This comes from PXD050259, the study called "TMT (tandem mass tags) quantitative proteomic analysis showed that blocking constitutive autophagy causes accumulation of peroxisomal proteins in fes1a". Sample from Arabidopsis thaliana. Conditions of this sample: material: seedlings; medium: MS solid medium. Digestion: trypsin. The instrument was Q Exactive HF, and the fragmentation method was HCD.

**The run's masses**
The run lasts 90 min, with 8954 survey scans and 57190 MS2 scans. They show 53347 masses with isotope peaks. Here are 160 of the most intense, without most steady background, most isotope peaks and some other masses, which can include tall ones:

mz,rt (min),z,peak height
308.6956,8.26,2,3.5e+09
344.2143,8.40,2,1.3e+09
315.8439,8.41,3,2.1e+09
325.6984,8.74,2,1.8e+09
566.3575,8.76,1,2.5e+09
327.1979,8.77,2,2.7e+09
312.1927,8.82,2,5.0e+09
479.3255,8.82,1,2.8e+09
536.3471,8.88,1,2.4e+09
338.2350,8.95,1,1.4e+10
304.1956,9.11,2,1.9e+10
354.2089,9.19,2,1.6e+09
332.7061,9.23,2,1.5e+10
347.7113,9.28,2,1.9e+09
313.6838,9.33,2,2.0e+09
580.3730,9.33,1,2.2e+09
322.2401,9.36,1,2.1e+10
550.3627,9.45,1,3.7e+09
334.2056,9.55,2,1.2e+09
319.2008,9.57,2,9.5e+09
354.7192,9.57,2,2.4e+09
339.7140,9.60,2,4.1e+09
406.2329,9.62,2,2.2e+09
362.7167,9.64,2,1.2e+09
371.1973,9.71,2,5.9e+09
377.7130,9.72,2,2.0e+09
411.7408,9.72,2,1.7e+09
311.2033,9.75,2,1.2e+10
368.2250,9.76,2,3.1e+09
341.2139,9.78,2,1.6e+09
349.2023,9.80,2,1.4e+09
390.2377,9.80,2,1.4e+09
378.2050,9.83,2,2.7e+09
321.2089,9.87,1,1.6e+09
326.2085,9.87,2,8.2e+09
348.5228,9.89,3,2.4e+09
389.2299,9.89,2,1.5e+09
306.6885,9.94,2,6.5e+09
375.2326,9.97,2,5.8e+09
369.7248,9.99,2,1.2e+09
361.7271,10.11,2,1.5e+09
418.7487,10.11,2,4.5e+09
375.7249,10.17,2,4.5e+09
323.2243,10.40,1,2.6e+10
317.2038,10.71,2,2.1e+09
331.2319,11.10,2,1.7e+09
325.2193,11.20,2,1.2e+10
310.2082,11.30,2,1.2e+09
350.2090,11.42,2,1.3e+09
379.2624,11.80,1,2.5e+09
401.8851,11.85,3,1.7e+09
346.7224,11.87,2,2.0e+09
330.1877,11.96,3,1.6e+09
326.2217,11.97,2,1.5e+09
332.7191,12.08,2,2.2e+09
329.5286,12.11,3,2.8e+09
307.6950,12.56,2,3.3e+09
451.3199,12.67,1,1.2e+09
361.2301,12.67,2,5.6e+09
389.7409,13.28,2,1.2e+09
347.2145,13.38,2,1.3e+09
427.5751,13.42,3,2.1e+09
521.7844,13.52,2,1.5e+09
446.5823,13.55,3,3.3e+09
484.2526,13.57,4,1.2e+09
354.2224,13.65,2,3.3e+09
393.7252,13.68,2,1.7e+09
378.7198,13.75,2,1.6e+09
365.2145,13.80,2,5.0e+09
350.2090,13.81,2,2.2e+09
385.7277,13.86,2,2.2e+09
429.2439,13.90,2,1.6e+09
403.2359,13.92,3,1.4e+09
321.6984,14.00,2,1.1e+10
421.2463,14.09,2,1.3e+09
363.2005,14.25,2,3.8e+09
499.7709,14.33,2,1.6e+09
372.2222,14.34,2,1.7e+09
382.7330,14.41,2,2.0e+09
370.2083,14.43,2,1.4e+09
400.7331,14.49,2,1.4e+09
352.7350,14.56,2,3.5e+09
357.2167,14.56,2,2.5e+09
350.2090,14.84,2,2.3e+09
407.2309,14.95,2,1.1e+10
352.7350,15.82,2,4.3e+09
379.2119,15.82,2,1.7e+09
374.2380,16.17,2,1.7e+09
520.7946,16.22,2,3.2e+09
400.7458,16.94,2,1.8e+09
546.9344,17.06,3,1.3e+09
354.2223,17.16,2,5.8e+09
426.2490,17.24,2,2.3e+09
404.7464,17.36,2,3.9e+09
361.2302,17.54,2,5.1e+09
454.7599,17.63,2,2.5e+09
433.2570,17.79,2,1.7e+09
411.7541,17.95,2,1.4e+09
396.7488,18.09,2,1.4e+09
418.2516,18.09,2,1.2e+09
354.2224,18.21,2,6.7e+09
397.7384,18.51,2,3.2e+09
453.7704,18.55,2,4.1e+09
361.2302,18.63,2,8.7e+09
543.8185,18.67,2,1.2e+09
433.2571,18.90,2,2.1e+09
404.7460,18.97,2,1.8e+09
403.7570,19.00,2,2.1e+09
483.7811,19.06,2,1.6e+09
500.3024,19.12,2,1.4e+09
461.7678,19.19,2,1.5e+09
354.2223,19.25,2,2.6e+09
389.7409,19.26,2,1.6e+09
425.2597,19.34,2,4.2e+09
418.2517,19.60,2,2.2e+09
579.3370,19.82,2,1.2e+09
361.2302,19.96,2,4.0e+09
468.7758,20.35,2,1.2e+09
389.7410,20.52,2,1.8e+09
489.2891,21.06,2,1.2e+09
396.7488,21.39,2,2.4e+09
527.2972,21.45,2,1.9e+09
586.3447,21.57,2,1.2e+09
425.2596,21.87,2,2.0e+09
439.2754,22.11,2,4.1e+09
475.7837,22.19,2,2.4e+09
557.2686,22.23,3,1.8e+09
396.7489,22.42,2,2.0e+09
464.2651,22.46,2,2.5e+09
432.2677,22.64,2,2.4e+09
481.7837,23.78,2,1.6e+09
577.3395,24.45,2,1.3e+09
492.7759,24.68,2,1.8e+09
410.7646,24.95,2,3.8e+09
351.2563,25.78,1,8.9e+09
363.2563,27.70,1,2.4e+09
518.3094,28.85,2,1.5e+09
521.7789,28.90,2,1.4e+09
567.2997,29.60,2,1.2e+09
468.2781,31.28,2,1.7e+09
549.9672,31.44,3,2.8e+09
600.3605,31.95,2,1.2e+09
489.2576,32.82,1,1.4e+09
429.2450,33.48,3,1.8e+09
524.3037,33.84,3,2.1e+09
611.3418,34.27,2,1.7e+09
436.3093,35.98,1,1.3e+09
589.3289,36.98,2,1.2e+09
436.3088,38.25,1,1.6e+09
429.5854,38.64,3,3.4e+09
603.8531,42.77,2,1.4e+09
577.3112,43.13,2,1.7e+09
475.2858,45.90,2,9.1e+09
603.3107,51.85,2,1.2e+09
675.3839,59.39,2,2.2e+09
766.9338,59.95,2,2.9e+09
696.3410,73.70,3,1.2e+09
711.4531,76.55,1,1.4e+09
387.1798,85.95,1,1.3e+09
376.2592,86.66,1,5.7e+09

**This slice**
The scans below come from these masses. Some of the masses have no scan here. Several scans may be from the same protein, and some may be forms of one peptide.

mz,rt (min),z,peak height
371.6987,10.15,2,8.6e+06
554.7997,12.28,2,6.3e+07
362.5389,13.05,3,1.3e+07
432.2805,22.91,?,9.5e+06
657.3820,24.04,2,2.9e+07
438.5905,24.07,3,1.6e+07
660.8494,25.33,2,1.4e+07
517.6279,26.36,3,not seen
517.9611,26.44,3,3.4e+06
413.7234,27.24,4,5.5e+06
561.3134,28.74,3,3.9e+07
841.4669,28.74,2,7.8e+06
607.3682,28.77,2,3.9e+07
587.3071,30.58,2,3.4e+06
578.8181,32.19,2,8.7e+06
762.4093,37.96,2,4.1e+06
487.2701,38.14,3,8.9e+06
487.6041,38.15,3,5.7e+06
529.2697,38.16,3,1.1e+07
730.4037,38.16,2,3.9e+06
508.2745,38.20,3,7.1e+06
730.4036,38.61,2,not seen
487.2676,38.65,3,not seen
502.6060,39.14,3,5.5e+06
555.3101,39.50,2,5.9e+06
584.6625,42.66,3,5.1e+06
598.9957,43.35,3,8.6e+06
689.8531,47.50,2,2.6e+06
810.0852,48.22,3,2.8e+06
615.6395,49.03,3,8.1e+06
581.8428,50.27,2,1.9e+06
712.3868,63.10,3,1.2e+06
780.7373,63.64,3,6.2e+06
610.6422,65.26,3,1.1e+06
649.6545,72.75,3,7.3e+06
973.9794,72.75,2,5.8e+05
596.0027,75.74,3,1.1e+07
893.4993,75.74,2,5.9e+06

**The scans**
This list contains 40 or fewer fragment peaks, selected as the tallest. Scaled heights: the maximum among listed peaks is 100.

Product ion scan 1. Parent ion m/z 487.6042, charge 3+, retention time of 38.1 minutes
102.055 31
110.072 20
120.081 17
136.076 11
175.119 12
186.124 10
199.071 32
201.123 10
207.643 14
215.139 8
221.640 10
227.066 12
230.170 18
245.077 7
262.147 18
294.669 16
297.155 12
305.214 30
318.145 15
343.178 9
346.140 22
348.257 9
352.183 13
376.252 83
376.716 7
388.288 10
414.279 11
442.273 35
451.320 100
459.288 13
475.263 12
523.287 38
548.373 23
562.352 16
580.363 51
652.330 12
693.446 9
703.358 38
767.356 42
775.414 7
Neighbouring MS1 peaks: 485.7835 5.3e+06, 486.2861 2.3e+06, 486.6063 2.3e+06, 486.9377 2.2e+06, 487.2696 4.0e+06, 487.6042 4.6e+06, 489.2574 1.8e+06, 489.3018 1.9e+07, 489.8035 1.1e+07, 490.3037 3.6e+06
Candidate: [+304.2071]-AM[+15.9949]EDLEK[+304.2071] via the M+1 peak (0.99)
Protein: Glucose-6-phosphate isomerase 1, chloroplastic (PGI1, Q8H103)
Peak labels: immonium E = 102.055, internal ED-H2O = 227.066, internal ED = 245.077, intact tag = 305.214, a_1 = 348.257, b_1 = 376.252, y_1 = 451.320, b_2-CH4SO = 459.288, b_2 = 523.287, y_2-H2O = 562.352, y_2 = 580.363, b_3 = 652.330, y_3 = 693.446, b_4-CH4SO = 703.358, b_4 = 767.356

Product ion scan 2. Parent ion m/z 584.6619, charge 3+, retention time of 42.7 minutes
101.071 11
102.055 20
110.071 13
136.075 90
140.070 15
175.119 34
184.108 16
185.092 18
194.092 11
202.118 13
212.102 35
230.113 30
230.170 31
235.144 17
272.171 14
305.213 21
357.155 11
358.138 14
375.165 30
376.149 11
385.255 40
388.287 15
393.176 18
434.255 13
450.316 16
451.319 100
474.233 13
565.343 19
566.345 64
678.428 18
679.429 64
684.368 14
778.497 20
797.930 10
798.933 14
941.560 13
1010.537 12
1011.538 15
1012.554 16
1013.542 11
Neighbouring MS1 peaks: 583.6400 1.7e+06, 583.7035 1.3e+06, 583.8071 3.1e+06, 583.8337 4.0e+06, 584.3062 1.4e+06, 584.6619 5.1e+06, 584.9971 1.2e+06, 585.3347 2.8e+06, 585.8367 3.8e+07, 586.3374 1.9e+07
Candidate: no confident match

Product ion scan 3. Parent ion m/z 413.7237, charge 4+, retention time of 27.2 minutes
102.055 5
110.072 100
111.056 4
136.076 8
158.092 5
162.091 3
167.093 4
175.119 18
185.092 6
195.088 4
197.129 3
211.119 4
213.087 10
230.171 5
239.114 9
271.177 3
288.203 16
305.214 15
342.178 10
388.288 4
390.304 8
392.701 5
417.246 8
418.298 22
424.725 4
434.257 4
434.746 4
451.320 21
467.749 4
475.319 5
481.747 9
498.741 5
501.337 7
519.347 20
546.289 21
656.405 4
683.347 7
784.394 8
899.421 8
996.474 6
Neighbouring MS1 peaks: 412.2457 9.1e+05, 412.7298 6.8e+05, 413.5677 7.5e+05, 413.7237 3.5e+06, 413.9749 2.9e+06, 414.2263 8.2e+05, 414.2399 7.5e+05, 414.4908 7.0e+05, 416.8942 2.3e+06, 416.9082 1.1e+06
Candidate: [+304.2071]-ITHPDTHEELR (0.99)
Protein: Eukaryotic translation initiation factor 4G (EIF4G, Q76E23)
Peak labels: immonium E = 102.055, immonium H = 110.072, y_1-NH3 = 158.092, y_1 = 175.119, internal PD-CO = 185.092, internal TH-CO = 211.119, internal PD = 213.087, internal TH = 239.114, y_2-NH3 = 271.177, y_2 = 288.203, intact tag = 305.214, y_5 2+ = 342.178, a_1 = 390.304, y_6 2+ = 392.701, y_3 = 417.246, b_1 = 418.298, b_5 2+ = 434.746, y_8 2+ = 498.741, b_2-H2O = 501.337, b_2 = 519.347, y_4 = 546.289, b_3 = 656.405, y_5 = 683.347, y_6 = 784.394, y_7 = 899.421, y_8 = 996.474

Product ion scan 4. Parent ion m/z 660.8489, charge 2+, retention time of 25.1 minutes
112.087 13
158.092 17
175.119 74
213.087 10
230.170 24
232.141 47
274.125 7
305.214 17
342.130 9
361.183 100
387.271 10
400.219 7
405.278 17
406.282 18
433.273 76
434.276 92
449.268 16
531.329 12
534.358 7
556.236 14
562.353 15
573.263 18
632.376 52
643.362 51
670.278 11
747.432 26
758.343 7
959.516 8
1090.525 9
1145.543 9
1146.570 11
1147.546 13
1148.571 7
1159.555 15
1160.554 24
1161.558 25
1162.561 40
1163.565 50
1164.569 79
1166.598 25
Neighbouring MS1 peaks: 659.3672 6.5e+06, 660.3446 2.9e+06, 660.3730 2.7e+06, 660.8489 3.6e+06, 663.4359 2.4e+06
Candidate: [+304.2071]-GSIANPDEGR via the M+1 peak (0.99)
Protein: Glucose-6-phosphate isomerase 1, chloroplastic (PGI1, Q8H103)
Peak labels: immonium R-NH3 = 112.087, y_1-NH3 = 158.092, y_1 = 175.119, y_2 = 232.141, intact tag = 305.214, internal PDE = 342.130, y_3 = 361.183, b_2 = 449.268, a_3 = 534.358, y_5-NH3 = 556.236, b_3 = 562.353, y_5 = 573.263, y_6-NH3 = 670.278, b_5 = 747.432, y_7 = 758.343, b_7 = 959.516

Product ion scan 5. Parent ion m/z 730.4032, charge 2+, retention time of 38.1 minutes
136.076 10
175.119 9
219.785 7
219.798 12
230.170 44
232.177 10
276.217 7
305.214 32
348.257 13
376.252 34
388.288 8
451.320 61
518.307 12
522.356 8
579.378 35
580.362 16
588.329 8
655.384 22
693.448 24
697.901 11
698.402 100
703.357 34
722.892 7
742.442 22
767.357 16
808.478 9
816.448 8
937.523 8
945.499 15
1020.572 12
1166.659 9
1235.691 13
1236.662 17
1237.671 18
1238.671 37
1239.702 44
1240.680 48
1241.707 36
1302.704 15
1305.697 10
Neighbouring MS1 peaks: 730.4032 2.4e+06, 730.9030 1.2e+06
Candidate: [+304.2071]-AM[+15.9949]EDLEK[+304.2071] (0.99)
Protein: Glucose-6-phosphate isomerase 1, chloroplastic (PGI1, Q8H103)
Peak labels: intact tag = 305.214, a_1 = 348.257, b_1 = 376.252, y_1 = 451.320, y_2 = 580.362, b_3-CH4SO = 588.329, y_3 = 693.448, precursor-CH4SO 2+ = 698.402, b_4-CH4SO = 703.357, b_4 = 767.357, y_4 = 808.478, b_5-CH4SO = 816.448, y_5 = 937.523

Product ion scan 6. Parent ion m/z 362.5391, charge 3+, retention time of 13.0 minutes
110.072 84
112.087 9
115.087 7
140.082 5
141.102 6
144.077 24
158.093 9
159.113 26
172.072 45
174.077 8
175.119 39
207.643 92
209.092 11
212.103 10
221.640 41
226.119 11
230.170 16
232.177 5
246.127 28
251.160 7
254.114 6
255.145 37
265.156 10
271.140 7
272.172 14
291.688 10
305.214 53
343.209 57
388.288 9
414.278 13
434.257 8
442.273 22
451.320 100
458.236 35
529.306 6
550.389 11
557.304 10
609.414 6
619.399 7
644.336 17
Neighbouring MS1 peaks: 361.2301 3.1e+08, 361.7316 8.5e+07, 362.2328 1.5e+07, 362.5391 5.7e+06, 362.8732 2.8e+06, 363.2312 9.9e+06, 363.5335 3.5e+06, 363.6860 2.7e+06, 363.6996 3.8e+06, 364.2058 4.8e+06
Candidate: [+304.2071]-HSVDAPR (0.99)
Protein: hypothetical protein (At4g24760, A0A654FSL2)
Peak labels: immonium H = 110.072, immonium R-NH3 = 112.087, y_1-NH3 = 158.093, y_1 = 175.119, b_1 2+ = 221.640, y_2-NH3 = 255.145, b_2 2+ = 265.156, y_2 = 272.172, intact tag = 305.214, y_3 = 343.209, a_1 = 414.278, b_1 = 442.273, y_4 = 458.236, b_2 = 529.306, y_5 = 557.304, y_6 = 644.336

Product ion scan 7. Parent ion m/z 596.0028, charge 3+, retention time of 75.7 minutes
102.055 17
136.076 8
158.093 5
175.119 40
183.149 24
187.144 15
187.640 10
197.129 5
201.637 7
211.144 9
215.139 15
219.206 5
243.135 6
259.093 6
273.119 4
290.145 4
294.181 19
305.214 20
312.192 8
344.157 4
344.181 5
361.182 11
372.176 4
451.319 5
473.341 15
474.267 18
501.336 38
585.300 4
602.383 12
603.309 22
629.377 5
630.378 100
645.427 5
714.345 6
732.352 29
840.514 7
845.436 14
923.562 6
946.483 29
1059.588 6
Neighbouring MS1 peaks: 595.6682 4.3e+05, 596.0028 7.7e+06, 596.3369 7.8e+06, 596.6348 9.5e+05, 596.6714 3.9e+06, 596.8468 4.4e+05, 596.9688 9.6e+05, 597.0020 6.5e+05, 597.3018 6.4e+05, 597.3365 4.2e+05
Candidate: [+304.2071]-PVEPLTLEEIADR (0.99)
Protein: Glucose-6-phosphate isomerase 1, chloroplastic (PGI1, Q8H103)
Peak labels: immonium E = 102.055, y_1-NH3 = 158.093, y_1 = 175.119, internal PL-CO = 183.149, internal LT-CO = 187.144, internal LT-H2O = 197.129, internal PL = 211.144, internal LT = 215.139, internal LE = 243.135, internal EE = 259.093, y_2-NH3 = 273.119, y_2 = 290.145, internal PLT-H2O = 294.181, intact tag = 305.214, internal PLT = 312.192, y_3-NH3 = 344.157, internal TLE = 344.181, y_3 = 361.182, internal LEE = 372.176, a_2 = 473.341, y_4 = 474.267, b_2 = 501.336, y_5-H2O = 585.300, a_3 = 602.383, y_5 = 603.309, b_3 = 630.378, y_6-H2O = 714.345, y_6 = 732.352, b_5 = 840.514, y_7 = 845.436, y_8 = 946.483

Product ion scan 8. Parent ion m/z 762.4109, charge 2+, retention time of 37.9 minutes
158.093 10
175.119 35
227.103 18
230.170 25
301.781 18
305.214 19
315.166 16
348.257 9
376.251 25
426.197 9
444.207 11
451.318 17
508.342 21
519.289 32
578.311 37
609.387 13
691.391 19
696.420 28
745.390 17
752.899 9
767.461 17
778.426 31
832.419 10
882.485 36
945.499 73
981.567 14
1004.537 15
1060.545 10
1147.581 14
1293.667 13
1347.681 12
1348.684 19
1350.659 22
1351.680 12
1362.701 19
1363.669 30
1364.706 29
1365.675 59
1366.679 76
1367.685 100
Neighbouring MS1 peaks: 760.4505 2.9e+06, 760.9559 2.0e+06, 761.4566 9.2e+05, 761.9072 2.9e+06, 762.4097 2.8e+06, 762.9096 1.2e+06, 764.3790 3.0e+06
Candidate: [+304.2071]-ASDLSPEVSSAR via the M+1 peak (0.99)
Protein: Eukaryotic translation initiation factor 4G (EIF4G, Q76E23)
Peak labels: y_1-NH3 = 158.093, y_1 = 175.119, intact tag = 305.214, a_1 = 348.257, b_1 = 376.251, y_5 = 519.289, b_3 = 578.311, b_4 = 691.391, y_7 = 745.390, precursor-H2O 2+ = 752.899, b_5 = 778.426, y_8 = 832.419, y_9 = 945.499, b_7 = 1004.537, y_10 = 1060.545, y_11 = 1147.581, b_11 = 1348.684

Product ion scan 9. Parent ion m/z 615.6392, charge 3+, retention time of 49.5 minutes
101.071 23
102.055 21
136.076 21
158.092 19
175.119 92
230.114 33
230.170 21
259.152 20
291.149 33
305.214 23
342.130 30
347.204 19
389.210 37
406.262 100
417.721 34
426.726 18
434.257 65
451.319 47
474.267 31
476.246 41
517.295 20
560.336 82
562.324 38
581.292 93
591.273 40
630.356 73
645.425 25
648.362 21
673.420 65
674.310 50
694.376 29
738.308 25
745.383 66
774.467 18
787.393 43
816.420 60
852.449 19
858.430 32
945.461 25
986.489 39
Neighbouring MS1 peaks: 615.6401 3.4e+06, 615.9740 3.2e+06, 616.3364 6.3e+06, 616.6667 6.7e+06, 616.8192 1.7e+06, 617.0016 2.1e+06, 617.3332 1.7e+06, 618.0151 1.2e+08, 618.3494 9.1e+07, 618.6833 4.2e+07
Candidate: [+304.2071]-EM[+15.9949]LTGAALM[+15.9949]DEATR (0.99)
Protein: Glucose-6-phosphate isomerase 1, chloroplastic (PGI1, Q8H103)
Peak labels: immonium E = 102.055, y_1-NH3 = 158.092, y_1 = 175.119, y_4-NH3 2+ = 230.114, intact tag = 305.214, y_3 = 347.204, a_1 = 406.262, b_1 = 434.257, y_4 = 476.246, b_2-CH4SO = 517.295, b_2 = 581.292, y_5 = 591.273, y_6-CH4SO = 674.310, b_3 = 694.376, y_6 = 738.308, y_7-CH4SO = 787.393, b_5 = 852.449, y_8-CH4SO = 858.430, y_10-CH4SO = 986.489

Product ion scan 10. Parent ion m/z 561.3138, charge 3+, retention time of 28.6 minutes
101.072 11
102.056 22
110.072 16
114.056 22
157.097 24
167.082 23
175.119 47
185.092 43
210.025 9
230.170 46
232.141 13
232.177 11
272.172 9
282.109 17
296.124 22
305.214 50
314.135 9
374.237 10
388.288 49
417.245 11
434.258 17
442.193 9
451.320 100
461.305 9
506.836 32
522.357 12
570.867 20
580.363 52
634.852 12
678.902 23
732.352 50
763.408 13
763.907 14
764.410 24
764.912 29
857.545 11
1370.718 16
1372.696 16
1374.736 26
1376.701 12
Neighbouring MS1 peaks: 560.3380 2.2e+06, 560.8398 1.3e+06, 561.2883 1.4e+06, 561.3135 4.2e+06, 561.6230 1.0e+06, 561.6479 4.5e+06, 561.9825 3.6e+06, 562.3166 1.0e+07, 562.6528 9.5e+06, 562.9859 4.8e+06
Candidate: [+42.0106]-ADPSEQK[+304.2071]EK[+304.2071] (0.99)
Protein: Proline--tRNA ligase, cytoplasmic (At3g62120, Q9M1R2)
Peak labels: immonium Q = 101.072, immonium E = 102.056, b_1 = 114.056, internal PSE-H2O = 296.124, intact tag = 305.214, internal PSE = 314.135, internal PSEQ = 442.193, y_1 = 451.320, y_3 2+ = 506.836, y_4 2+ = 570.867, y_2 = 580.363, y_6 2+ = 678.902

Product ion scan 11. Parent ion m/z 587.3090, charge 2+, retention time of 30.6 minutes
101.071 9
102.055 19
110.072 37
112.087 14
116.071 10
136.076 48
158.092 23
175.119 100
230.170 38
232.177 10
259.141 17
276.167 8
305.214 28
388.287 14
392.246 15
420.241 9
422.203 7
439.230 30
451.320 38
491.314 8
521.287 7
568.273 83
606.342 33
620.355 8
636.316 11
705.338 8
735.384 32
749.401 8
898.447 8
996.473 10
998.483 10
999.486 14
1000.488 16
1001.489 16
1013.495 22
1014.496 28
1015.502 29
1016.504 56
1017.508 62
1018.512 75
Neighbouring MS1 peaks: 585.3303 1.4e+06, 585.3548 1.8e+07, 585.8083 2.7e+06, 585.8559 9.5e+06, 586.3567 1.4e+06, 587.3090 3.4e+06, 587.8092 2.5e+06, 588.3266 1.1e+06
Candidate: [+304.2071]-SVDEYTR (0.99)
Protein: DDB1- and CUL4-associated factor 13 (AT9943_LOCUS16950, A0A7G2F4C7)
Peak labels: immonium E = 102.055, immonium R-NH3 = 112.087, immonium Y = 136.076, y_1-NH3 = 158.092, y_1 = 175.119, y_2-NH3 = 259.141, y_2 = 276.167, intact tag = 305.214, b_1 = 392.246, y_3-NH3 = 422.203, y_3 = 439.230, b_2 = 491.314, y_4 = 568.273, b_3 = 606.342, b_4 = 735.384, b_5 = 898.447, b_6 = 999.486, b_6 isotope = 1000.488, b_6 2nd isotope = 1001.489

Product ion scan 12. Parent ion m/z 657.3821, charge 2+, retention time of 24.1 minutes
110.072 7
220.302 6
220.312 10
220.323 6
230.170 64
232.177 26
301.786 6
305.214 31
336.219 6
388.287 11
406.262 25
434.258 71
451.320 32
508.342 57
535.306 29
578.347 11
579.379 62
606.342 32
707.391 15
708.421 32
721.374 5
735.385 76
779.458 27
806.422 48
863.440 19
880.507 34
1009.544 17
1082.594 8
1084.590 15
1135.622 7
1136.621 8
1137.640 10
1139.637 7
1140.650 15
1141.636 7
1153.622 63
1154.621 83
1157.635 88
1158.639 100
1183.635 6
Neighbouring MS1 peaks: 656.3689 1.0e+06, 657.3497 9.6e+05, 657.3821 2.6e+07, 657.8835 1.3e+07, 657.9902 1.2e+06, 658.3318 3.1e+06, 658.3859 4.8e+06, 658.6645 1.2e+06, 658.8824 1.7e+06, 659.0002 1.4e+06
Candidate: [+304.2071]-ETAEAGK[+304.2071] (0.99)
Protein: Late embryogenesis abundant protein 7 (LEA7, Q96270)
Peak labels: intact tag = 305.214, a_1 = 406.262, b_1 = 434.258, y_1 = 451.320, y_2 = 508.342, b_2 = 535.306, a_3 = 578.347, y_3 = 579.379, b_3 = 606.342, a_4 = 707.391, y_4 = 708.421, b_4 = 735.385, y_5 = 779.458, b_5 = 806.422, b_6 = 863.440, y_6 = 880.507

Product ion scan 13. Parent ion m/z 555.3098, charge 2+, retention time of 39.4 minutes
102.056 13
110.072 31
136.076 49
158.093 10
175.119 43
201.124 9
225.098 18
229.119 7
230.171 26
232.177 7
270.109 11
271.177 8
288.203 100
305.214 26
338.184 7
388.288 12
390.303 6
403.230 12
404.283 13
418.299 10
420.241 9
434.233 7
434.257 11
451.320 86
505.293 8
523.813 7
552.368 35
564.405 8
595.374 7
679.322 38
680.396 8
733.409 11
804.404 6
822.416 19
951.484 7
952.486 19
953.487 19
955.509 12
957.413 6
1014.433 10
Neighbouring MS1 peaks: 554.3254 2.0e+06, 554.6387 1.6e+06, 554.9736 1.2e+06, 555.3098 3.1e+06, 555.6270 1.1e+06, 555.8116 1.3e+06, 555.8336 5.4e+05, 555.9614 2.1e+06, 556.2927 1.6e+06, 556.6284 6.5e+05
Candidate: [+304.2071]-ISSDDLR (0.50); alternatively something unlisted (0.50)
Protein: Calcium-binding protein CP1 (CP1, Q9FDX6), if the peptide is right
Peak labels: y_1-NH3 = 158.093, y_1 = 175.119, y_2-NH3 = 271.177, y_2 = 288.203, intact tag = 305.214, a_1 = 390.303, y_3 = 403.230, b_1 = 418.299, b_5-H2O = 804.404, b_5 = 822.416

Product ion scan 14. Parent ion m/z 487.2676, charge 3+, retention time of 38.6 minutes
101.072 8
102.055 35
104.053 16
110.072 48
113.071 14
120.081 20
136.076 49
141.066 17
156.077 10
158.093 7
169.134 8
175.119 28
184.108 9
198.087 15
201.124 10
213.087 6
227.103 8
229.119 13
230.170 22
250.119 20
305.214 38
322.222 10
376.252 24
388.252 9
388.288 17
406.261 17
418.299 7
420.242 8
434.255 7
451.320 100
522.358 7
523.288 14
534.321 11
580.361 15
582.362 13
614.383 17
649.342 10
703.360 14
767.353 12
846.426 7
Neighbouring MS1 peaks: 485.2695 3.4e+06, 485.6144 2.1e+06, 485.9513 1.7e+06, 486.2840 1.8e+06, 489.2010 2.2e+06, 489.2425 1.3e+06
The same neutral mass as scan 5, at another charge. Shared peaks include that scan's b_1, b_4, y_1 and y_2.
Candidate: [+304.2071]-AM[+15.9949]EDLEK[+304.2071] (0.90)
Protein: Glucose-6-phosphate isomerase 1, chloroplastic (PGI1, Q8H103)
Peak labels: immonium E = 102.055, immonium M = 104.053, intact tag = 305.214, b_1 = 376.252, y_1 = 451.320, b_2 = 523.288, y_2 = 580.361, b_4-CH4SO = 703.360, b_4 = 767.353

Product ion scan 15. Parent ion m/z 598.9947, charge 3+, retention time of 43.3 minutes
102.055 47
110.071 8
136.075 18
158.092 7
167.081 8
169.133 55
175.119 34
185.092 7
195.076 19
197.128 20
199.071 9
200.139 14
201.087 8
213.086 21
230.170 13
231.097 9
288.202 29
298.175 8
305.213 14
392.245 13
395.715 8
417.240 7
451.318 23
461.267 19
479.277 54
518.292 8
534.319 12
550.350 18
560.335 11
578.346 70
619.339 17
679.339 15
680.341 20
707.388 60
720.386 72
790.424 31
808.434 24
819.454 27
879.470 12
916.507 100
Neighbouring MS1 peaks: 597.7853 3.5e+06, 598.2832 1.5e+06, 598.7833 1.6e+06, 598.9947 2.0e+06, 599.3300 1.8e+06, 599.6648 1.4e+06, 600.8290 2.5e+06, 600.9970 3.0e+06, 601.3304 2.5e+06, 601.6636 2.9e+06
Candidate: [+304.2071]-SSVETAPVTTTEIR (0.99)
Protein: Eukaryotic translation initiation factor 4G (EIF4G, Q76E23)
Peak labels: immonium E = 102.055, y_1-NH3 = 158.092, internal PV-CO = 169.133, y_1 = 175.119, internal PV = 197.128, internal ET-H2O = 213.086, internal ET = 231.097, y_2 = 288.202, internal PVT = 298.175, intact tag = 305.213, b_1 = 392.245, y_3 = 417.240, b_2-H2O = 461.267, b_2 = 479.277, y_4 = 518.292, a_3 = 550.350, b_3-H2O = 560.335, b_3 = 578.346, y_5 = 619.339, b_4 = 707.388, y_6 = 720.386, b_5-H2O = 790.424, b_5 = 808.434, y_7 = 819.454, b_6 = 879.470, y_8 = 916.507

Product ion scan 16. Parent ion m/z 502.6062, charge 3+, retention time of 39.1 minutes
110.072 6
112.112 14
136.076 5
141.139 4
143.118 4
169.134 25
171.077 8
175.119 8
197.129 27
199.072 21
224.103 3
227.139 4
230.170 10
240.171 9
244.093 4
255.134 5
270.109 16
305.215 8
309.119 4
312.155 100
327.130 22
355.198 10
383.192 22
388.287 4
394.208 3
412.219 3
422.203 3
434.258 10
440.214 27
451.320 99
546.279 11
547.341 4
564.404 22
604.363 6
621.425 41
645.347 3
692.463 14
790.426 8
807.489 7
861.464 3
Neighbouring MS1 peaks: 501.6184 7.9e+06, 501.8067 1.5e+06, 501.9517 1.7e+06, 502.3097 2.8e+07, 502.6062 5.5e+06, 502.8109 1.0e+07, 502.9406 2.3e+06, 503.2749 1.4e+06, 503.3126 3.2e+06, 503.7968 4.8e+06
Candidate: [+304.2071]-EIGADAVYAHR (0.90)
Protein: Blue-light photoreceptor PHR2 (PHR2, Q8LB72)
Peak labels: immonium H = 110.072, immonium Y = 136.076, y_1 = 175.119, intact tag = 305.215, b_1 = 434.258, y_4 = 546.279, b_2 = 547.341, b_3 = 604.363, y_5 = 645.347, b_5 = 790.426, b_6 = 861.464

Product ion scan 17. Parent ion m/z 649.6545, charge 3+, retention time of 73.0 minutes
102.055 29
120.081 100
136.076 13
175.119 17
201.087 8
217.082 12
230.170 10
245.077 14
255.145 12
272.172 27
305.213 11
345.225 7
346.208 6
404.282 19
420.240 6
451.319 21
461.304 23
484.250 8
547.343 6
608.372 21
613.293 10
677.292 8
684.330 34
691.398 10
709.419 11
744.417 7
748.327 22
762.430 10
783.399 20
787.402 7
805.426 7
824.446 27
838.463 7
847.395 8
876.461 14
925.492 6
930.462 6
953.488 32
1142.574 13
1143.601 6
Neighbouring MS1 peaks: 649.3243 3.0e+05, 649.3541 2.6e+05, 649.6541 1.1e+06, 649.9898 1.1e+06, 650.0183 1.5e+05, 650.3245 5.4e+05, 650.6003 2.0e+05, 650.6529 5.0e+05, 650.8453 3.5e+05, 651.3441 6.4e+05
Candidate: [+304.2071]-VGFTDEFVAEM[+15.9949]EPR (0.99)
Protein: Glucose-6-phosphate isomerase 1, chloroplastic (PGI1, Q8H103)
Peak labels: immonium E = 102.055, immonium F = 120.081, y_1 = 175.119, internal AE = 201.087, internal TD = 217.082, internal DE = 245.077, y_2-NH3 = 255.145, y_2 = 272.172, intact tag = 305.213, b_1 = 404.282, b_2 = 461.304, y_4-CH4SO = 484.250, b_3 = 608.372, y_5-CH4SO = 613.293, y_5 = 677.292, y_6-CH4SO = 684.330, b_4 = 709.419, y_6 = 748.327, y_7-CH4SO = 783.399, b_5 = 824.446, y_7 = 847.395, a_6 = 925.492, y_8-CH4SO = 930.462, b_6 = 953.488

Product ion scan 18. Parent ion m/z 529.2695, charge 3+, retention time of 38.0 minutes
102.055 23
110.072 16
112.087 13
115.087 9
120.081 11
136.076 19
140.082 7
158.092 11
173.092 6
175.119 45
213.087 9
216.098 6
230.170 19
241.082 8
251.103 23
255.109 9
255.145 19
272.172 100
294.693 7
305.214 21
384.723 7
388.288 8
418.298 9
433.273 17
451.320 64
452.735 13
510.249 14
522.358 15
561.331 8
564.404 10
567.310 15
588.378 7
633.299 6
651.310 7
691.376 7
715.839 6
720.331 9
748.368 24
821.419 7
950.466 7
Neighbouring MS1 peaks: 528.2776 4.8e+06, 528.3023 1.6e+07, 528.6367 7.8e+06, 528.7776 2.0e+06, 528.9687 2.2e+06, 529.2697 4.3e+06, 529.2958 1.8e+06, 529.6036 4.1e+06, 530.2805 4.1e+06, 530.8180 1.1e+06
Candidate: [+304.2071]-FDDRPSYEPR (0.99)
Protein: Eukaryotic translation initiation factor 4G (EIF4G, Q76E23)
Peak labels: immonium E = 102.055, immonium R-NH3 = 112.087, immonium F = 120.081, immonium Y = 136.076, y_1-NH3 = 158.092, y_1 = 175.119, internal SY = 251.103, y_2-NH3 = 255.145, y_2 = 272.172, intact tag = 305.214, y_7 2+ = 452.735, y_8 2+ = 510.249, b_2 = 567.310, y_5-H2O = 633.299, y_5 = 651.310, y_6 = 748.368, b_4-NH3 = 821.419

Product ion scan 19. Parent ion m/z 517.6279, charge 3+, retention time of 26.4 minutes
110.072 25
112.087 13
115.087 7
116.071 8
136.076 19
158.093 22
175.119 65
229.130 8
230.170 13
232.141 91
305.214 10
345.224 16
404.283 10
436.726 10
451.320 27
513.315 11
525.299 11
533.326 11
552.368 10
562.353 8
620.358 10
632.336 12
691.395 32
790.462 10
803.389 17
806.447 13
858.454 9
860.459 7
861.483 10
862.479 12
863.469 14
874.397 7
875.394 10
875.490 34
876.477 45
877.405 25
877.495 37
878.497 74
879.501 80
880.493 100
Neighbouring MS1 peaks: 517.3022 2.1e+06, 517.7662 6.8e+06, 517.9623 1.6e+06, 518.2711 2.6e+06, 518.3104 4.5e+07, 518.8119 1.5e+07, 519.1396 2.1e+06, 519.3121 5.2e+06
Candidate: [+304.2071]-EVSHDEVK[+304.2071] (0.90)
Protein: Blue-light photoreceptor PHR2 (PHR2, Q8LB72)
Peak labels: immonium H = 110.072, intact tag = 305.214, b_5 2+ = 436.726, y_1 = 451.320, b_2 = 533.326, b_3 = 620.358
Probably co-isolated: [+304.2071]-VGTEVAR [z=2] - y_1 = 175.119, y_3 = 345.224, b_3 = 562.353, y_6 = 632.336, b_4 = 691.395, b_5 = 790.462

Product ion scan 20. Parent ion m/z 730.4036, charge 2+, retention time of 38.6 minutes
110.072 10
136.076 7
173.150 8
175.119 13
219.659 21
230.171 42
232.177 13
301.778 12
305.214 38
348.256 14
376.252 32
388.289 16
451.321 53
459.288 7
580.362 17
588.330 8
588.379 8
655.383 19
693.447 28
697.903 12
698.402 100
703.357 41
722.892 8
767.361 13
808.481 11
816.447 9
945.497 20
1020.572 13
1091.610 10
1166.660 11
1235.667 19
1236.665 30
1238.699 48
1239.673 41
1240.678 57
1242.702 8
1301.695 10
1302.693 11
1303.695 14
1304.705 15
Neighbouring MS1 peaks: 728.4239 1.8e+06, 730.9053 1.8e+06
Same precursor as scan 5. Recurring here: that scan's b_1, b_4, y_1, y_2, y_3 and y_4.
Candidate: [+304.2071]-AM[+15.9949]EDLEK[+304.2071] (0.99)
Protein: Glucose-6-phosphate isomerase 1, chloroplastic (PGI1, Q8H103)
Peak labels: intact tag = 305.214, a_1 = 348.256, b_1 = 376.252, y_1 = 451.321, b_2-CH4SO = 459.288, y_2 = 580.362, b_3-CH4SO = 588.330, y_3 = 693.447, precursor-CH4SO 2+ = 698.402, b_4-CH4SO = 703.357, b_4 = 767.361, y_4 = 808.481, b_5-CH4SO = 816.447

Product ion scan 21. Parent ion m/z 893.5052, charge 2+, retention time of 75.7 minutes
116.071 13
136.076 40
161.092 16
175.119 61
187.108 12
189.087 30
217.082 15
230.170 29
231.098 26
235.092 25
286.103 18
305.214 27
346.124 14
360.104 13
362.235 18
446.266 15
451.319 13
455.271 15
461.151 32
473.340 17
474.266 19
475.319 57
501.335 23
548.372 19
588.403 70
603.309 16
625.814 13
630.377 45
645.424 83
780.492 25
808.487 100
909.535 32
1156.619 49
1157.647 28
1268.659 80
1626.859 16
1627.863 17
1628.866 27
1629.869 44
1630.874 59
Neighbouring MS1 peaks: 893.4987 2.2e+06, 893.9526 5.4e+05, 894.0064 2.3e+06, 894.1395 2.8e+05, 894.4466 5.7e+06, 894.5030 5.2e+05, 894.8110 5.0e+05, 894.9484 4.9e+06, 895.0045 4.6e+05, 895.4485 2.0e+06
Same neutral mass as scan 7, at another charge and at about the same time. Shared peaks include scan 7's b_2, b_3, y_1, y_4 and y_5.
Candidate: [+304.2071]-PVEPLTLEEIADR (0.75); alternatively something unlisted (0.25)
Protein: Glucose-6-phosphate isomerase 1, chloroplastic (PGI1, Q8H103), if the peptide is right
Peak labels: y_1 = 175.119, intact tag = 305.214, a_2 = 473.340, y_4 = 474.266, b_2 = 501.335, y_5 = 603.309, b_3 = 630.377, y_10 = 1156.619

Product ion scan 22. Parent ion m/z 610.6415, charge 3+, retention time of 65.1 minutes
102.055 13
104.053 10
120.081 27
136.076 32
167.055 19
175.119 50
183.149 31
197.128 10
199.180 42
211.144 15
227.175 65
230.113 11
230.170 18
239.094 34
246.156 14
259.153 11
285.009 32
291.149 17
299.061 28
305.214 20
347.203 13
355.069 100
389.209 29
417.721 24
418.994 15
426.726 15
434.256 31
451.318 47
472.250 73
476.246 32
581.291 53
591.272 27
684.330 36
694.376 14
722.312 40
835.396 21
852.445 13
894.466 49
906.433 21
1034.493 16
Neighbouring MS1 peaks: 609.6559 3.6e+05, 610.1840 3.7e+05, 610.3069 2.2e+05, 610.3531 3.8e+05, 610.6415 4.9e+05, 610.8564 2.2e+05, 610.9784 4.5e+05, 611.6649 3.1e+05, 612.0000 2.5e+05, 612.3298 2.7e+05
Candidate: [+304.2071]-EM[+15.9949]LTGAALMDEATR via the M+1 peak (0.99)
Protein: Glucose-6-phosphate isomerase 1, chloroplastic (PGI1, Q8H103)
Peak labels: immonium E = 102.055, immonium M = 104.053, y_1 = 175.119, y_4-NH3 2+ = 230.113, intact tag = 305.214, y_3 = 347.203, b_1 = 434.256, y_4 = 476.246, b_2 = 581.291, y_5 = 591.272, b_3 = 694.376, y_6 = 722.312, y_7 = 835.396, b_5 = 852.445, y_8 = 906.433, y_10 = 1034.493

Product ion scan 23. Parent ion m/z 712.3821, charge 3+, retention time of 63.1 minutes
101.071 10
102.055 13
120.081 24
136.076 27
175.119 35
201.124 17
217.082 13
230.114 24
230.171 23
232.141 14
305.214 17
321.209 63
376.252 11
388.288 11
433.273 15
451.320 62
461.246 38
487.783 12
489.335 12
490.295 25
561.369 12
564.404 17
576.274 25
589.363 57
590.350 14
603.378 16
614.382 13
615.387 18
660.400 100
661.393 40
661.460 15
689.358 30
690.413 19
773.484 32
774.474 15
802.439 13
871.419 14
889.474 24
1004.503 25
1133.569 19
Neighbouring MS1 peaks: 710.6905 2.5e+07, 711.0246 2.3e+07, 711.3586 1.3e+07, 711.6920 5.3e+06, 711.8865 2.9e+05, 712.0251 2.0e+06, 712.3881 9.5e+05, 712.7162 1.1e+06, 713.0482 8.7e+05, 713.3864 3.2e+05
Candidate: [+304.2071]-QGVAITQEN[+0.9840]SLLDNTAR (0.90)
Protein: Glucose-6-phosphate isomerase 1, chloroplastic (PGI1, Q8H103)
Peak labels: immonium Q = 101.071, immonium E = 102.055, y_1 = 175.119, internal SL = 201.124, internal TQ = 230.114, intact tag = 305.214, b_1 = 433.273, y_4 = 461.246, b_2 = 490.295, a_3 = 561.369, y_5 = 576.274, b_3 = 589.363, b_4 = 660.400, y_6 = 689.358, b_5 = 773.484, y_7 = 802.439, y_8 = 889.474, y_9 = 1004.503

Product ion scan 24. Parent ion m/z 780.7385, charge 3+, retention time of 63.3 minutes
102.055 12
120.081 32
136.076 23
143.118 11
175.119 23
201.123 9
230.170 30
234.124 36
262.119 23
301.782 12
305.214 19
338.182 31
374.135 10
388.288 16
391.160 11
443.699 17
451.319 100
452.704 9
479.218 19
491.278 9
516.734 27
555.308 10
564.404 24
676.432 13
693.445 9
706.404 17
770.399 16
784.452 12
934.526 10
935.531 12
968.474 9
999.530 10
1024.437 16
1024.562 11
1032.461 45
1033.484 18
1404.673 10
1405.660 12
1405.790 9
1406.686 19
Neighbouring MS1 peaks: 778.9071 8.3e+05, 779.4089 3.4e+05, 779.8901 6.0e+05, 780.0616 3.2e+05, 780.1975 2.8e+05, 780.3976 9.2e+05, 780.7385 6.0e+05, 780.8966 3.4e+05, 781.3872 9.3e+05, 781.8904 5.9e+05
Candidate: [+304.2071]-SYM[+15.9949]DSAGLAVTDDEIK[+304.2071] via the M+1 peak (0.90)
Protein: Calcium-binding protein CP1 (CP1, Q9FDX6)
Peak labels: immonium E = 102.055, immonium Y = 136.076, intact tag = 305.214, y_1 = 451.319, b_2 = 555.308, y_2 = 564.404, y_3 = 693.445, b_7 = 1032.461

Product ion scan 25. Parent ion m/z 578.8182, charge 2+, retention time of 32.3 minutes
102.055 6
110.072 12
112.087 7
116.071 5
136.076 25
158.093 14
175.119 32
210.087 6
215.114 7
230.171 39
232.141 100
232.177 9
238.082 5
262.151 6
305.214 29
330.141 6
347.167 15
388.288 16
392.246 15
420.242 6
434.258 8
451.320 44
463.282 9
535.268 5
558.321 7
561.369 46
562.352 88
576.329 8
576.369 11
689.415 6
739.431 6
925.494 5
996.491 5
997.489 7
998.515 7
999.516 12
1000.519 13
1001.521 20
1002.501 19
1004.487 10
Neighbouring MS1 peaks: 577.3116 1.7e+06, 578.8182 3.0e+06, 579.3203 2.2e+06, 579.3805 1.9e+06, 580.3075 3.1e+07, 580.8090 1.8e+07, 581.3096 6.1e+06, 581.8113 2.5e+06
Candidate: [+304.2071]-SALYAN[+0.9840]GR (0.99)
Protein: Glucose-6-phosphate isomerase 1, chloroplastic (PGI1, Q8H103)
Peak labels: immonium R-NH3 = 112.087, immonium Y = 136.076, y_1-NH3 = 158.093, y_1 = 175.119, y_2-NH3 = 215.114, y_2 = 232.141, intact tag = 305.214, y_3-NH3 = 330.141, y_3 = 347.167, b_1 = 392.246, b_2 = 463.282, b_3 = 576.369, b_4 = 739.431, b_6 = 925.494

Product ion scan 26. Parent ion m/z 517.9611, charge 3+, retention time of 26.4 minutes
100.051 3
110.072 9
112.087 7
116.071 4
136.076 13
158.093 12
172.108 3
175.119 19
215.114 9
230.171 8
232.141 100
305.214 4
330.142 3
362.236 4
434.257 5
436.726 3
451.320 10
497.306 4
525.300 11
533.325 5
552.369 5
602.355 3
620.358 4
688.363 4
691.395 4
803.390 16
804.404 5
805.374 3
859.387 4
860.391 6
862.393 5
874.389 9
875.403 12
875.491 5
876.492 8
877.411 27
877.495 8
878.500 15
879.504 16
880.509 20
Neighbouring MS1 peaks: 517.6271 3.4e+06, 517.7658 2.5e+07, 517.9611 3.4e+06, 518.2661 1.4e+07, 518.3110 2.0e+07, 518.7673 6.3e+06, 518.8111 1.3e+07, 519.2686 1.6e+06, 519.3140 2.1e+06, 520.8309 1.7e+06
Candidate: [+304.2071]-EVSHDEVK[+304.2071] via the M+1 peak (0.80); alternatively something unlisted (0.20)
Protein: Blue-light photoreceptor PHR2 (PHR2, Q8LB72), if the peptide is right
Peak labels: immonium H = 110.072, intact tag = 305.214, b_1 = 434.257, b_5 2+ = 436.726, y_1 = 451.320, b_2 = 533.325, b_3 = 620.358

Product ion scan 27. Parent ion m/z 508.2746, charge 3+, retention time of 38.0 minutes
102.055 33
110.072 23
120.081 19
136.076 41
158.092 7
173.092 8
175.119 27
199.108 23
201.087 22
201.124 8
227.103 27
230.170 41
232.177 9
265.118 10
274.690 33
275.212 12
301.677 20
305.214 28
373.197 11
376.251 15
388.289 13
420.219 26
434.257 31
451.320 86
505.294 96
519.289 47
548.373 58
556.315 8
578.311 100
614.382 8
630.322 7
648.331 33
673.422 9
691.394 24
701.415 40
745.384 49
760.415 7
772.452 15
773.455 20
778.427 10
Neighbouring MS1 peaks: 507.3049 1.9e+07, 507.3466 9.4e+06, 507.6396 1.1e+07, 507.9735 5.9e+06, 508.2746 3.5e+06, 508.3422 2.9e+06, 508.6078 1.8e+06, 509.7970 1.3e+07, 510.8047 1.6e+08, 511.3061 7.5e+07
Candidate: [+304.2071]-ASDLSPEVSSAR (0.99)
Protein: Eukaryotic translation initiation factor 4G (EIF4G, Q76E23)
Peak labels: immonium E = 102.055, y_1-NH3 = 158.092, y_1 = 175.119, intact tag = 305.214, y_7 2+ = 373.197, b_1 = 376.251, y_4 = 420.219, y_5 = 519.289, b_3 = 578.311, y_6-H2O = 630.322, y_6 = 648.331, b_4 = 691.394, y_7 = 745.384, b_5-H2O = 760.415, b_5 = 778.427

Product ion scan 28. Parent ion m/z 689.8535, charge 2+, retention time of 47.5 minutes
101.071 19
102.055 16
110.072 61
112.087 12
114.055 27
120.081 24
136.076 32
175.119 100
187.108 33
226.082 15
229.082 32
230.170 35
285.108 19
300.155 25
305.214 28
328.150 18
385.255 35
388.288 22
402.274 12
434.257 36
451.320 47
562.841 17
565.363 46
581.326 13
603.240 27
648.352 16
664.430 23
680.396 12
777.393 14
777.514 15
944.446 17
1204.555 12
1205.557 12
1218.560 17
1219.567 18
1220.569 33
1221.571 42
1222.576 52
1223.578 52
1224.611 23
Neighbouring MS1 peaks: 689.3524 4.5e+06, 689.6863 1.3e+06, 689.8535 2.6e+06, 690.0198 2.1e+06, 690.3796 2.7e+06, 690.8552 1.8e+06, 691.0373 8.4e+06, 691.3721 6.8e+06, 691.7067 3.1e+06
Candidate: [+304.2071]-EFVTGSYDR via the M+1 peak (0.98)
Protein: DDB1- and CUL4-associated factor 13 (AT9943_LOCUS16950, A0A7G2F4C7)
Peak labels: immonium E = 102.055, immonium R-NH3 = 112.087, immonium F = 120.081, immonium Y = 136.076, y_1 = 175.119, intact tag = 305.214, b_1 = 434.257, b_2 = 581.326, b_3 = 680.396, y_8 = 944.446

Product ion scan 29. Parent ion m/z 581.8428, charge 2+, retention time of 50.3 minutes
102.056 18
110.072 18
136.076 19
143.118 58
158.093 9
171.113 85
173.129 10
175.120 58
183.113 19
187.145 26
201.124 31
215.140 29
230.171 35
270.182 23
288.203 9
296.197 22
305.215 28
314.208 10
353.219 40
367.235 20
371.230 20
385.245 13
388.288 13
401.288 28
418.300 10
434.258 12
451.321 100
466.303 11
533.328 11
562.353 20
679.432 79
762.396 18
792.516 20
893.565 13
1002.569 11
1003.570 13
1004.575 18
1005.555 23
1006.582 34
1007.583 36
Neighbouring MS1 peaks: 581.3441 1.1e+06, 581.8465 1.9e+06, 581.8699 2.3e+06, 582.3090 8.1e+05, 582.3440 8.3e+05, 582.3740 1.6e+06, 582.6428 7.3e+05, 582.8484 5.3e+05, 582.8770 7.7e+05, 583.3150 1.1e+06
Candidate: [+304.2071]-IDDNLIR (0.35); alternatively [+304.2071]-ENVDILR (0.35); alternatively something unlisted (0.30)
Peak labels (best match): y_1-NH3 = 158.093, y_1 = 175.120, y_2 = 288.203, intact tag = 305.215, y_3 = 401.288, b_1 = 418.300, b_2 = 533.328, b_4 = 762.396

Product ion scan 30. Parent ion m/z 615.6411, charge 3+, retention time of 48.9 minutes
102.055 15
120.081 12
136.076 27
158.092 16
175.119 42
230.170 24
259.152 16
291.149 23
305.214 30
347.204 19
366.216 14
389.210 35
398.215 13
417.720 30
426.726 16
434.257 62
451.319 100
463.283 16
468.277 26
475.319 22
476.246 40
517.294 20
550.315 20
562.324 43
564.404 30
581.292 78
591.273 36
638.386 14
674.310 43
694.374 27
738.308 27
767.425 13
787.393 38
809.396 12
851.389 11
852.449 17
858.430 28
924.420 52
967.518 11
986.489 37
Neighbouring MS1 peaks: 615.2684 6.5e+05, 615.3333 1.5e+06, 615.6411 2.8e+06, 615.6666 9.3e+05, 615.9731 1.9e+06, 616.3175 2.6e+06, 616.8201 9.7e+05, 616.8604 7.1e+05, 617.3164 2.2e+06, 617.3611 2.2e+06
The same precursor as scan 9. The peaks in common include scan 9's b_2, b_3, b_5, y_1, y_3, y_4, y_5 and y_6.
Candidate: [+304.2071]-EM[+15.9949]LTGAALM[+15.9949]DEATR (0.99)
Protein: Glucose-6-phosphate isomerase 1, chloroplastic (PGI1, Q8H103)
Peak labels: immonium E = 102.055, y_1-NH3 = 158.092, y_1 = 175.119, intact tag = 305.214, y_3 = 347.204, b_1 = 434.257, y_4 = 476.246, b_2-CH4SO = 517.294, b_2 = 581.292, y_5 = 591.273, y_6-CH4SO = 674.310, b_3 = 694.374, y_6 = 738.308, y_7-CH4SO = 787.393, y_7 = 851.389, b_5 = 852.449, y_8-CH4SO = 858.430, y_10-CH4SO = 986.489

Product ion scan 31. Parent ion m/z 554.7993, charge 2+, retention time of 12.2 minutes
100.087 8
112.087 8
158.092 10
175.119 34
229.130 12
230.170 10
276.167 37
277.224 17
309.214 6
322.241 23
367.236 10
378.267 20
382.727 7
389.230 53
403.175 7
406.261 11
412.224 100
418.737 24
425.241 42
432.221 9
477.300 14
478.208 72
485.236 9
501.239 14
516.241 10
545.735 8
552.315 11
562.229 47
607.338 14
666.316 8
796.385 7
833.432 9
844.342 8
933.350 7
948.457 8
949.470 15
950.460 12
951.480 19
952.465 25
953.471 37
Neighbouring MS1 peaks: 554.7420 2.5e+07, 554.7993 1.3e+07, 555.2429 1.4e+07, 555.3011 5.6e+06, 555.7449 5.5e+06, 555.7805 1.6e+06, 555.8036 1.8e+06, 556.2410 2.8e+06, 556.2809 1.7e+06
Candidate: [+304.2071]-SGGTPETR (0.90)
Protein: Glucose-6-phosphate isomerase 1, chloroplastic (PGI1, Q8H103)
Peak labels: immonium R-NH3 = 112.087, y_1-NH3 = 158.092, y_1 = 175.119, y_2 = 276.167, y_4-NH3 = 485.236, b_4 = 607.338, b_6 = 833.432

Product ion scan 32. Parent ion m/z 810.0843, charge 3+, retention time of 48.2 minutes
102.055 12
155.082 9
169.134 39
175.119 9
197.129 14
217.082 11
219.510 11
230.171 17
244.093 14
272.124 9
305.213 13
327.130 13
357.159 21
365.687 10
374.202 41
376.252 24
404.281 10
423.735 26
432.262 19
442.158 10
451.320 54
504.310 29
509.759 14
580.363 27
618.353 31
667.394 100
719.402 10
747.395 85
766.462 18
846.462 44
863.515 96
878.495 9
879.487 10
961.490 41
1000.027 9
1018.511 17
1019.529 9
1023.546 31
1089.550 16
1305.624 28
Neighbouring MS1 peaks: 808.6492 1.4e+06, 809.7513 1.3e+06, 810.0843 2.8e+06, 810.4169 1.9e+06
Candidate: [+304.2071]-AQNEVDGATDVC[+57.0215]PVSEK[+304.2071] via the M+1 peak (0.99)
Protein: Eukaryotic translation initiation factor 4G (EIF4G, Q76E23)
Peak labels: immonium E = 102.055, internal PV-CO = 169.134, internal PV = 197.129, internal TD = 217.082, internal NE = 244.093, internal VDG = 272.124, intact tag = 305.213, internal VC[+57.0215]P = 357.159, b_1 = 376.252, y_5 2+ = 432.262, y_1 = 451.320, b_2 = 504.310, y_2 = 580.363, b_3 = 618.353, y_3 = 667.394, a_4 = 719.402, b_4 = 747.395, y_4 = 766.462, b_5 = 846.462, y_5 = 863.515, b_6 = 961.490, b_7 = 1018.511, y_6 = 1023.546, b_8 = 1089.550, b_10 = 1305.624

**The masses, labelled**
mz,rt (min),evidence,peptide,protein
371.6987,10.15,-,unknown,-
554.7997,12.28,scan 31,[+304.2071]-SGGTPETR,PGI1
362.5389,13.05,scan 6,[+304.2071]-HSVDAPR,hypothetical protein (A0A654FSL2)
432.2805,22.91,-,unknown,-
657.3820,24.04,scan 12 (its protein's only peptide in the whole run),[+304.2071]-ETAEAGK[+304.2071],LEA7 (rests on one peptide)
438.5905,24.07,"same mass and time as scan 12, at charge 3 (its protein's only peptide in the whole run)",[+304.2071]-ETAEAGK[+304.2071],LEA7 (rests on one peptide)
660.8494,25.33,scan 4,[+304.2071]-GSIANPDEGR via the M+1 peak,PGI1
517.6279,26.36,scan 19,[+304.2071]-EVSHDEVK[+304.2071],PHR2
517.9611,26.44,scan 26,[+304.2071]-EVSHDEVK[+304.2071] via the M+1 peak (uncertain),"PHR2, if the peptide is right"
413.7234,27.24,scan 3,[+304.2071]-ITHPDTHEELR,EIF4G
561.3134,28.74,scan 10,[+42.0106]-ADPSEQK[+304.2071]EK[+304.2071],At3g62120
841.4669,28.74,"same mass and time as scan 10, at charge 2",[+42.0106]-ADPSEQK[+304.2071]EK[+304.2071],At3g62120
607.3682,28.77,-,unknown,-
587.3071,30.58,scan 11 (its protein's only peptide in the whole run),[+304.2071]-SVDEYTR,DDB1- and CUL4-associated factor 13 (A0A7G2F4C7) (rests on one peptide)
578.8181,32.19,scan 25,[+304.2071]-SALYAN[+0.9840]GR,PGI1
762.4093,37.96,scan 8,[+304.2071]-ASDLSPEVSSAR via the M+1 peak,EIF4G
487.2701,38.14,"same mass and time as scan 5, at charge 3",[+304.2071]-AM[+15.9949]EDLEK[+304.2071],PGI1
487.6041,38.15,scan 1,[+304.2071]-AM[+15.9949]EDLEK[+304.2071] via the M+1 peak,PGI1
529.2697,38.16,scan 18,[+304.2071]-FDDRPSYEPR,EIF4G
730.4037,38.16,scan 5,[+304.2071]-AM[+15.9949]EDLEK[+304.2071],PGI1
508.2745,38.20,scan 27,[+304.2071]-ASDLSPEVSSAR,EIF4G
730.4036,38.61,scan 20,[+304.2071]-AM[+15.9949]EDLEK[+304.2071],PGI1
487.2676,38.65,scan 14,[+304.2071]-AM[+15.9949]EDLEK[+304.2071],PGI1
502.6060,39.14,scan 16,[+304.2071]-EIGADAVYAHR,PHR2
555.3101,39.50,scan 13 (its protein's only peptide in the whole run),[+304.2071]-ISSDDLR (only a guess),"CP1, if the peptide is right (rests on one peptide)"
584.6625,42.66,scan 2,unknown,-
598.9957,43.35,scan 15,[+304.2071]-SSVETAPVTTTEIR,EIF4G
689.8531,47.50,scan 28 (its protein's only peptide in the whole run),[+304.2071]-EFVTGSYDR via the M+1 peak,DDB1- and CUL4-associated factor 13 (A0A7G2F4C7) (rests on one peptide)
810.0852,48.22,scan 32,[+304.2071]-AQNEVDGATDVC[+57.0215]PVSEK[+304.2071] via the M+1 peak,EIF4G
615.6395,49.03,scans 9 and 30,[+304.2071]-EM[+15.9949]LTGAALM[+15.9949]DEATR,PGI1
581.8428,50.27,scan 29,[+304.2071]-IDDNLIR (only a guess),-
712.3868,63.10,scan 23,[+304.2071]-QGVAITQEN[+0.9840]SLLDNTAR,PGI1
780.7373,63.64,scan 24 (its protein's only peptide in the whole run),[+304.2071]-SYM[+15.9949]DSAGLAVTDDEIK[+304.2071] via the M+1 peak,CP1 (rests on one peptide)
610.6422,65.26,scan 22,[+304.2071]-EM[+15.9949]LTGAALMDEATR via the M+1 peak,PGI1
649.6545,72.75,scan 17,[+304.2071]-VGFTDEFVAEM[+15.9949]EPR,PGI1
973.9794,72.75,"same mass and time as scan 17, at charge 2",[+304.2071]-VGFTDEFVAEM[+15.9949]EPR,PGI1
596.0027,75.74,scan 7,[+304.2071]-PVEPLTLEEIADR,PGI1
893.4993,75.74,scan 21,[+304.2071]-PVEPLTLEEIADR (uncertain),"PGI1, if the peptide is right"

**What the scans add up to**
- Scans 1, 4, 5, 7, 9, 14, 17, 20, 22, 23, 25, 30 and 31: 8 peptides of Glucose-6-phosphate isomerase 1, chloroplastic (PGI1, Q8H103). These scans cover residues 97-110, 117-133, 248-255, 275-291, 329-342, 472-479 and 551-563 of its 613 residues. Scan 21 may belong here too.
- Scans 3, 8, 15, 18, 27 and 32: 5 peptides of Eukaryotic translation initiation factor 4G (EIF4G, Q76E23). These scans cover residues 378-388, 599-612, 750-766, 1403-1412 and 1506-1517 of its 1727 residues.
- Scans 11 and 28: 2 peptides of DDB1- and CUL4-associated factor 13 (AT9943_LOCUS16950, A0A7G2F4C7). These scans cover residues 9-15 and 309-317 of its 458 residues.
- Scans 16 and 19: 2 peptides of Blue-light photoreceptor PHR2 (PHR2, Q8LB72). These scans cover residues 207-225 of its 447 residues. Scan 26 may belong here too.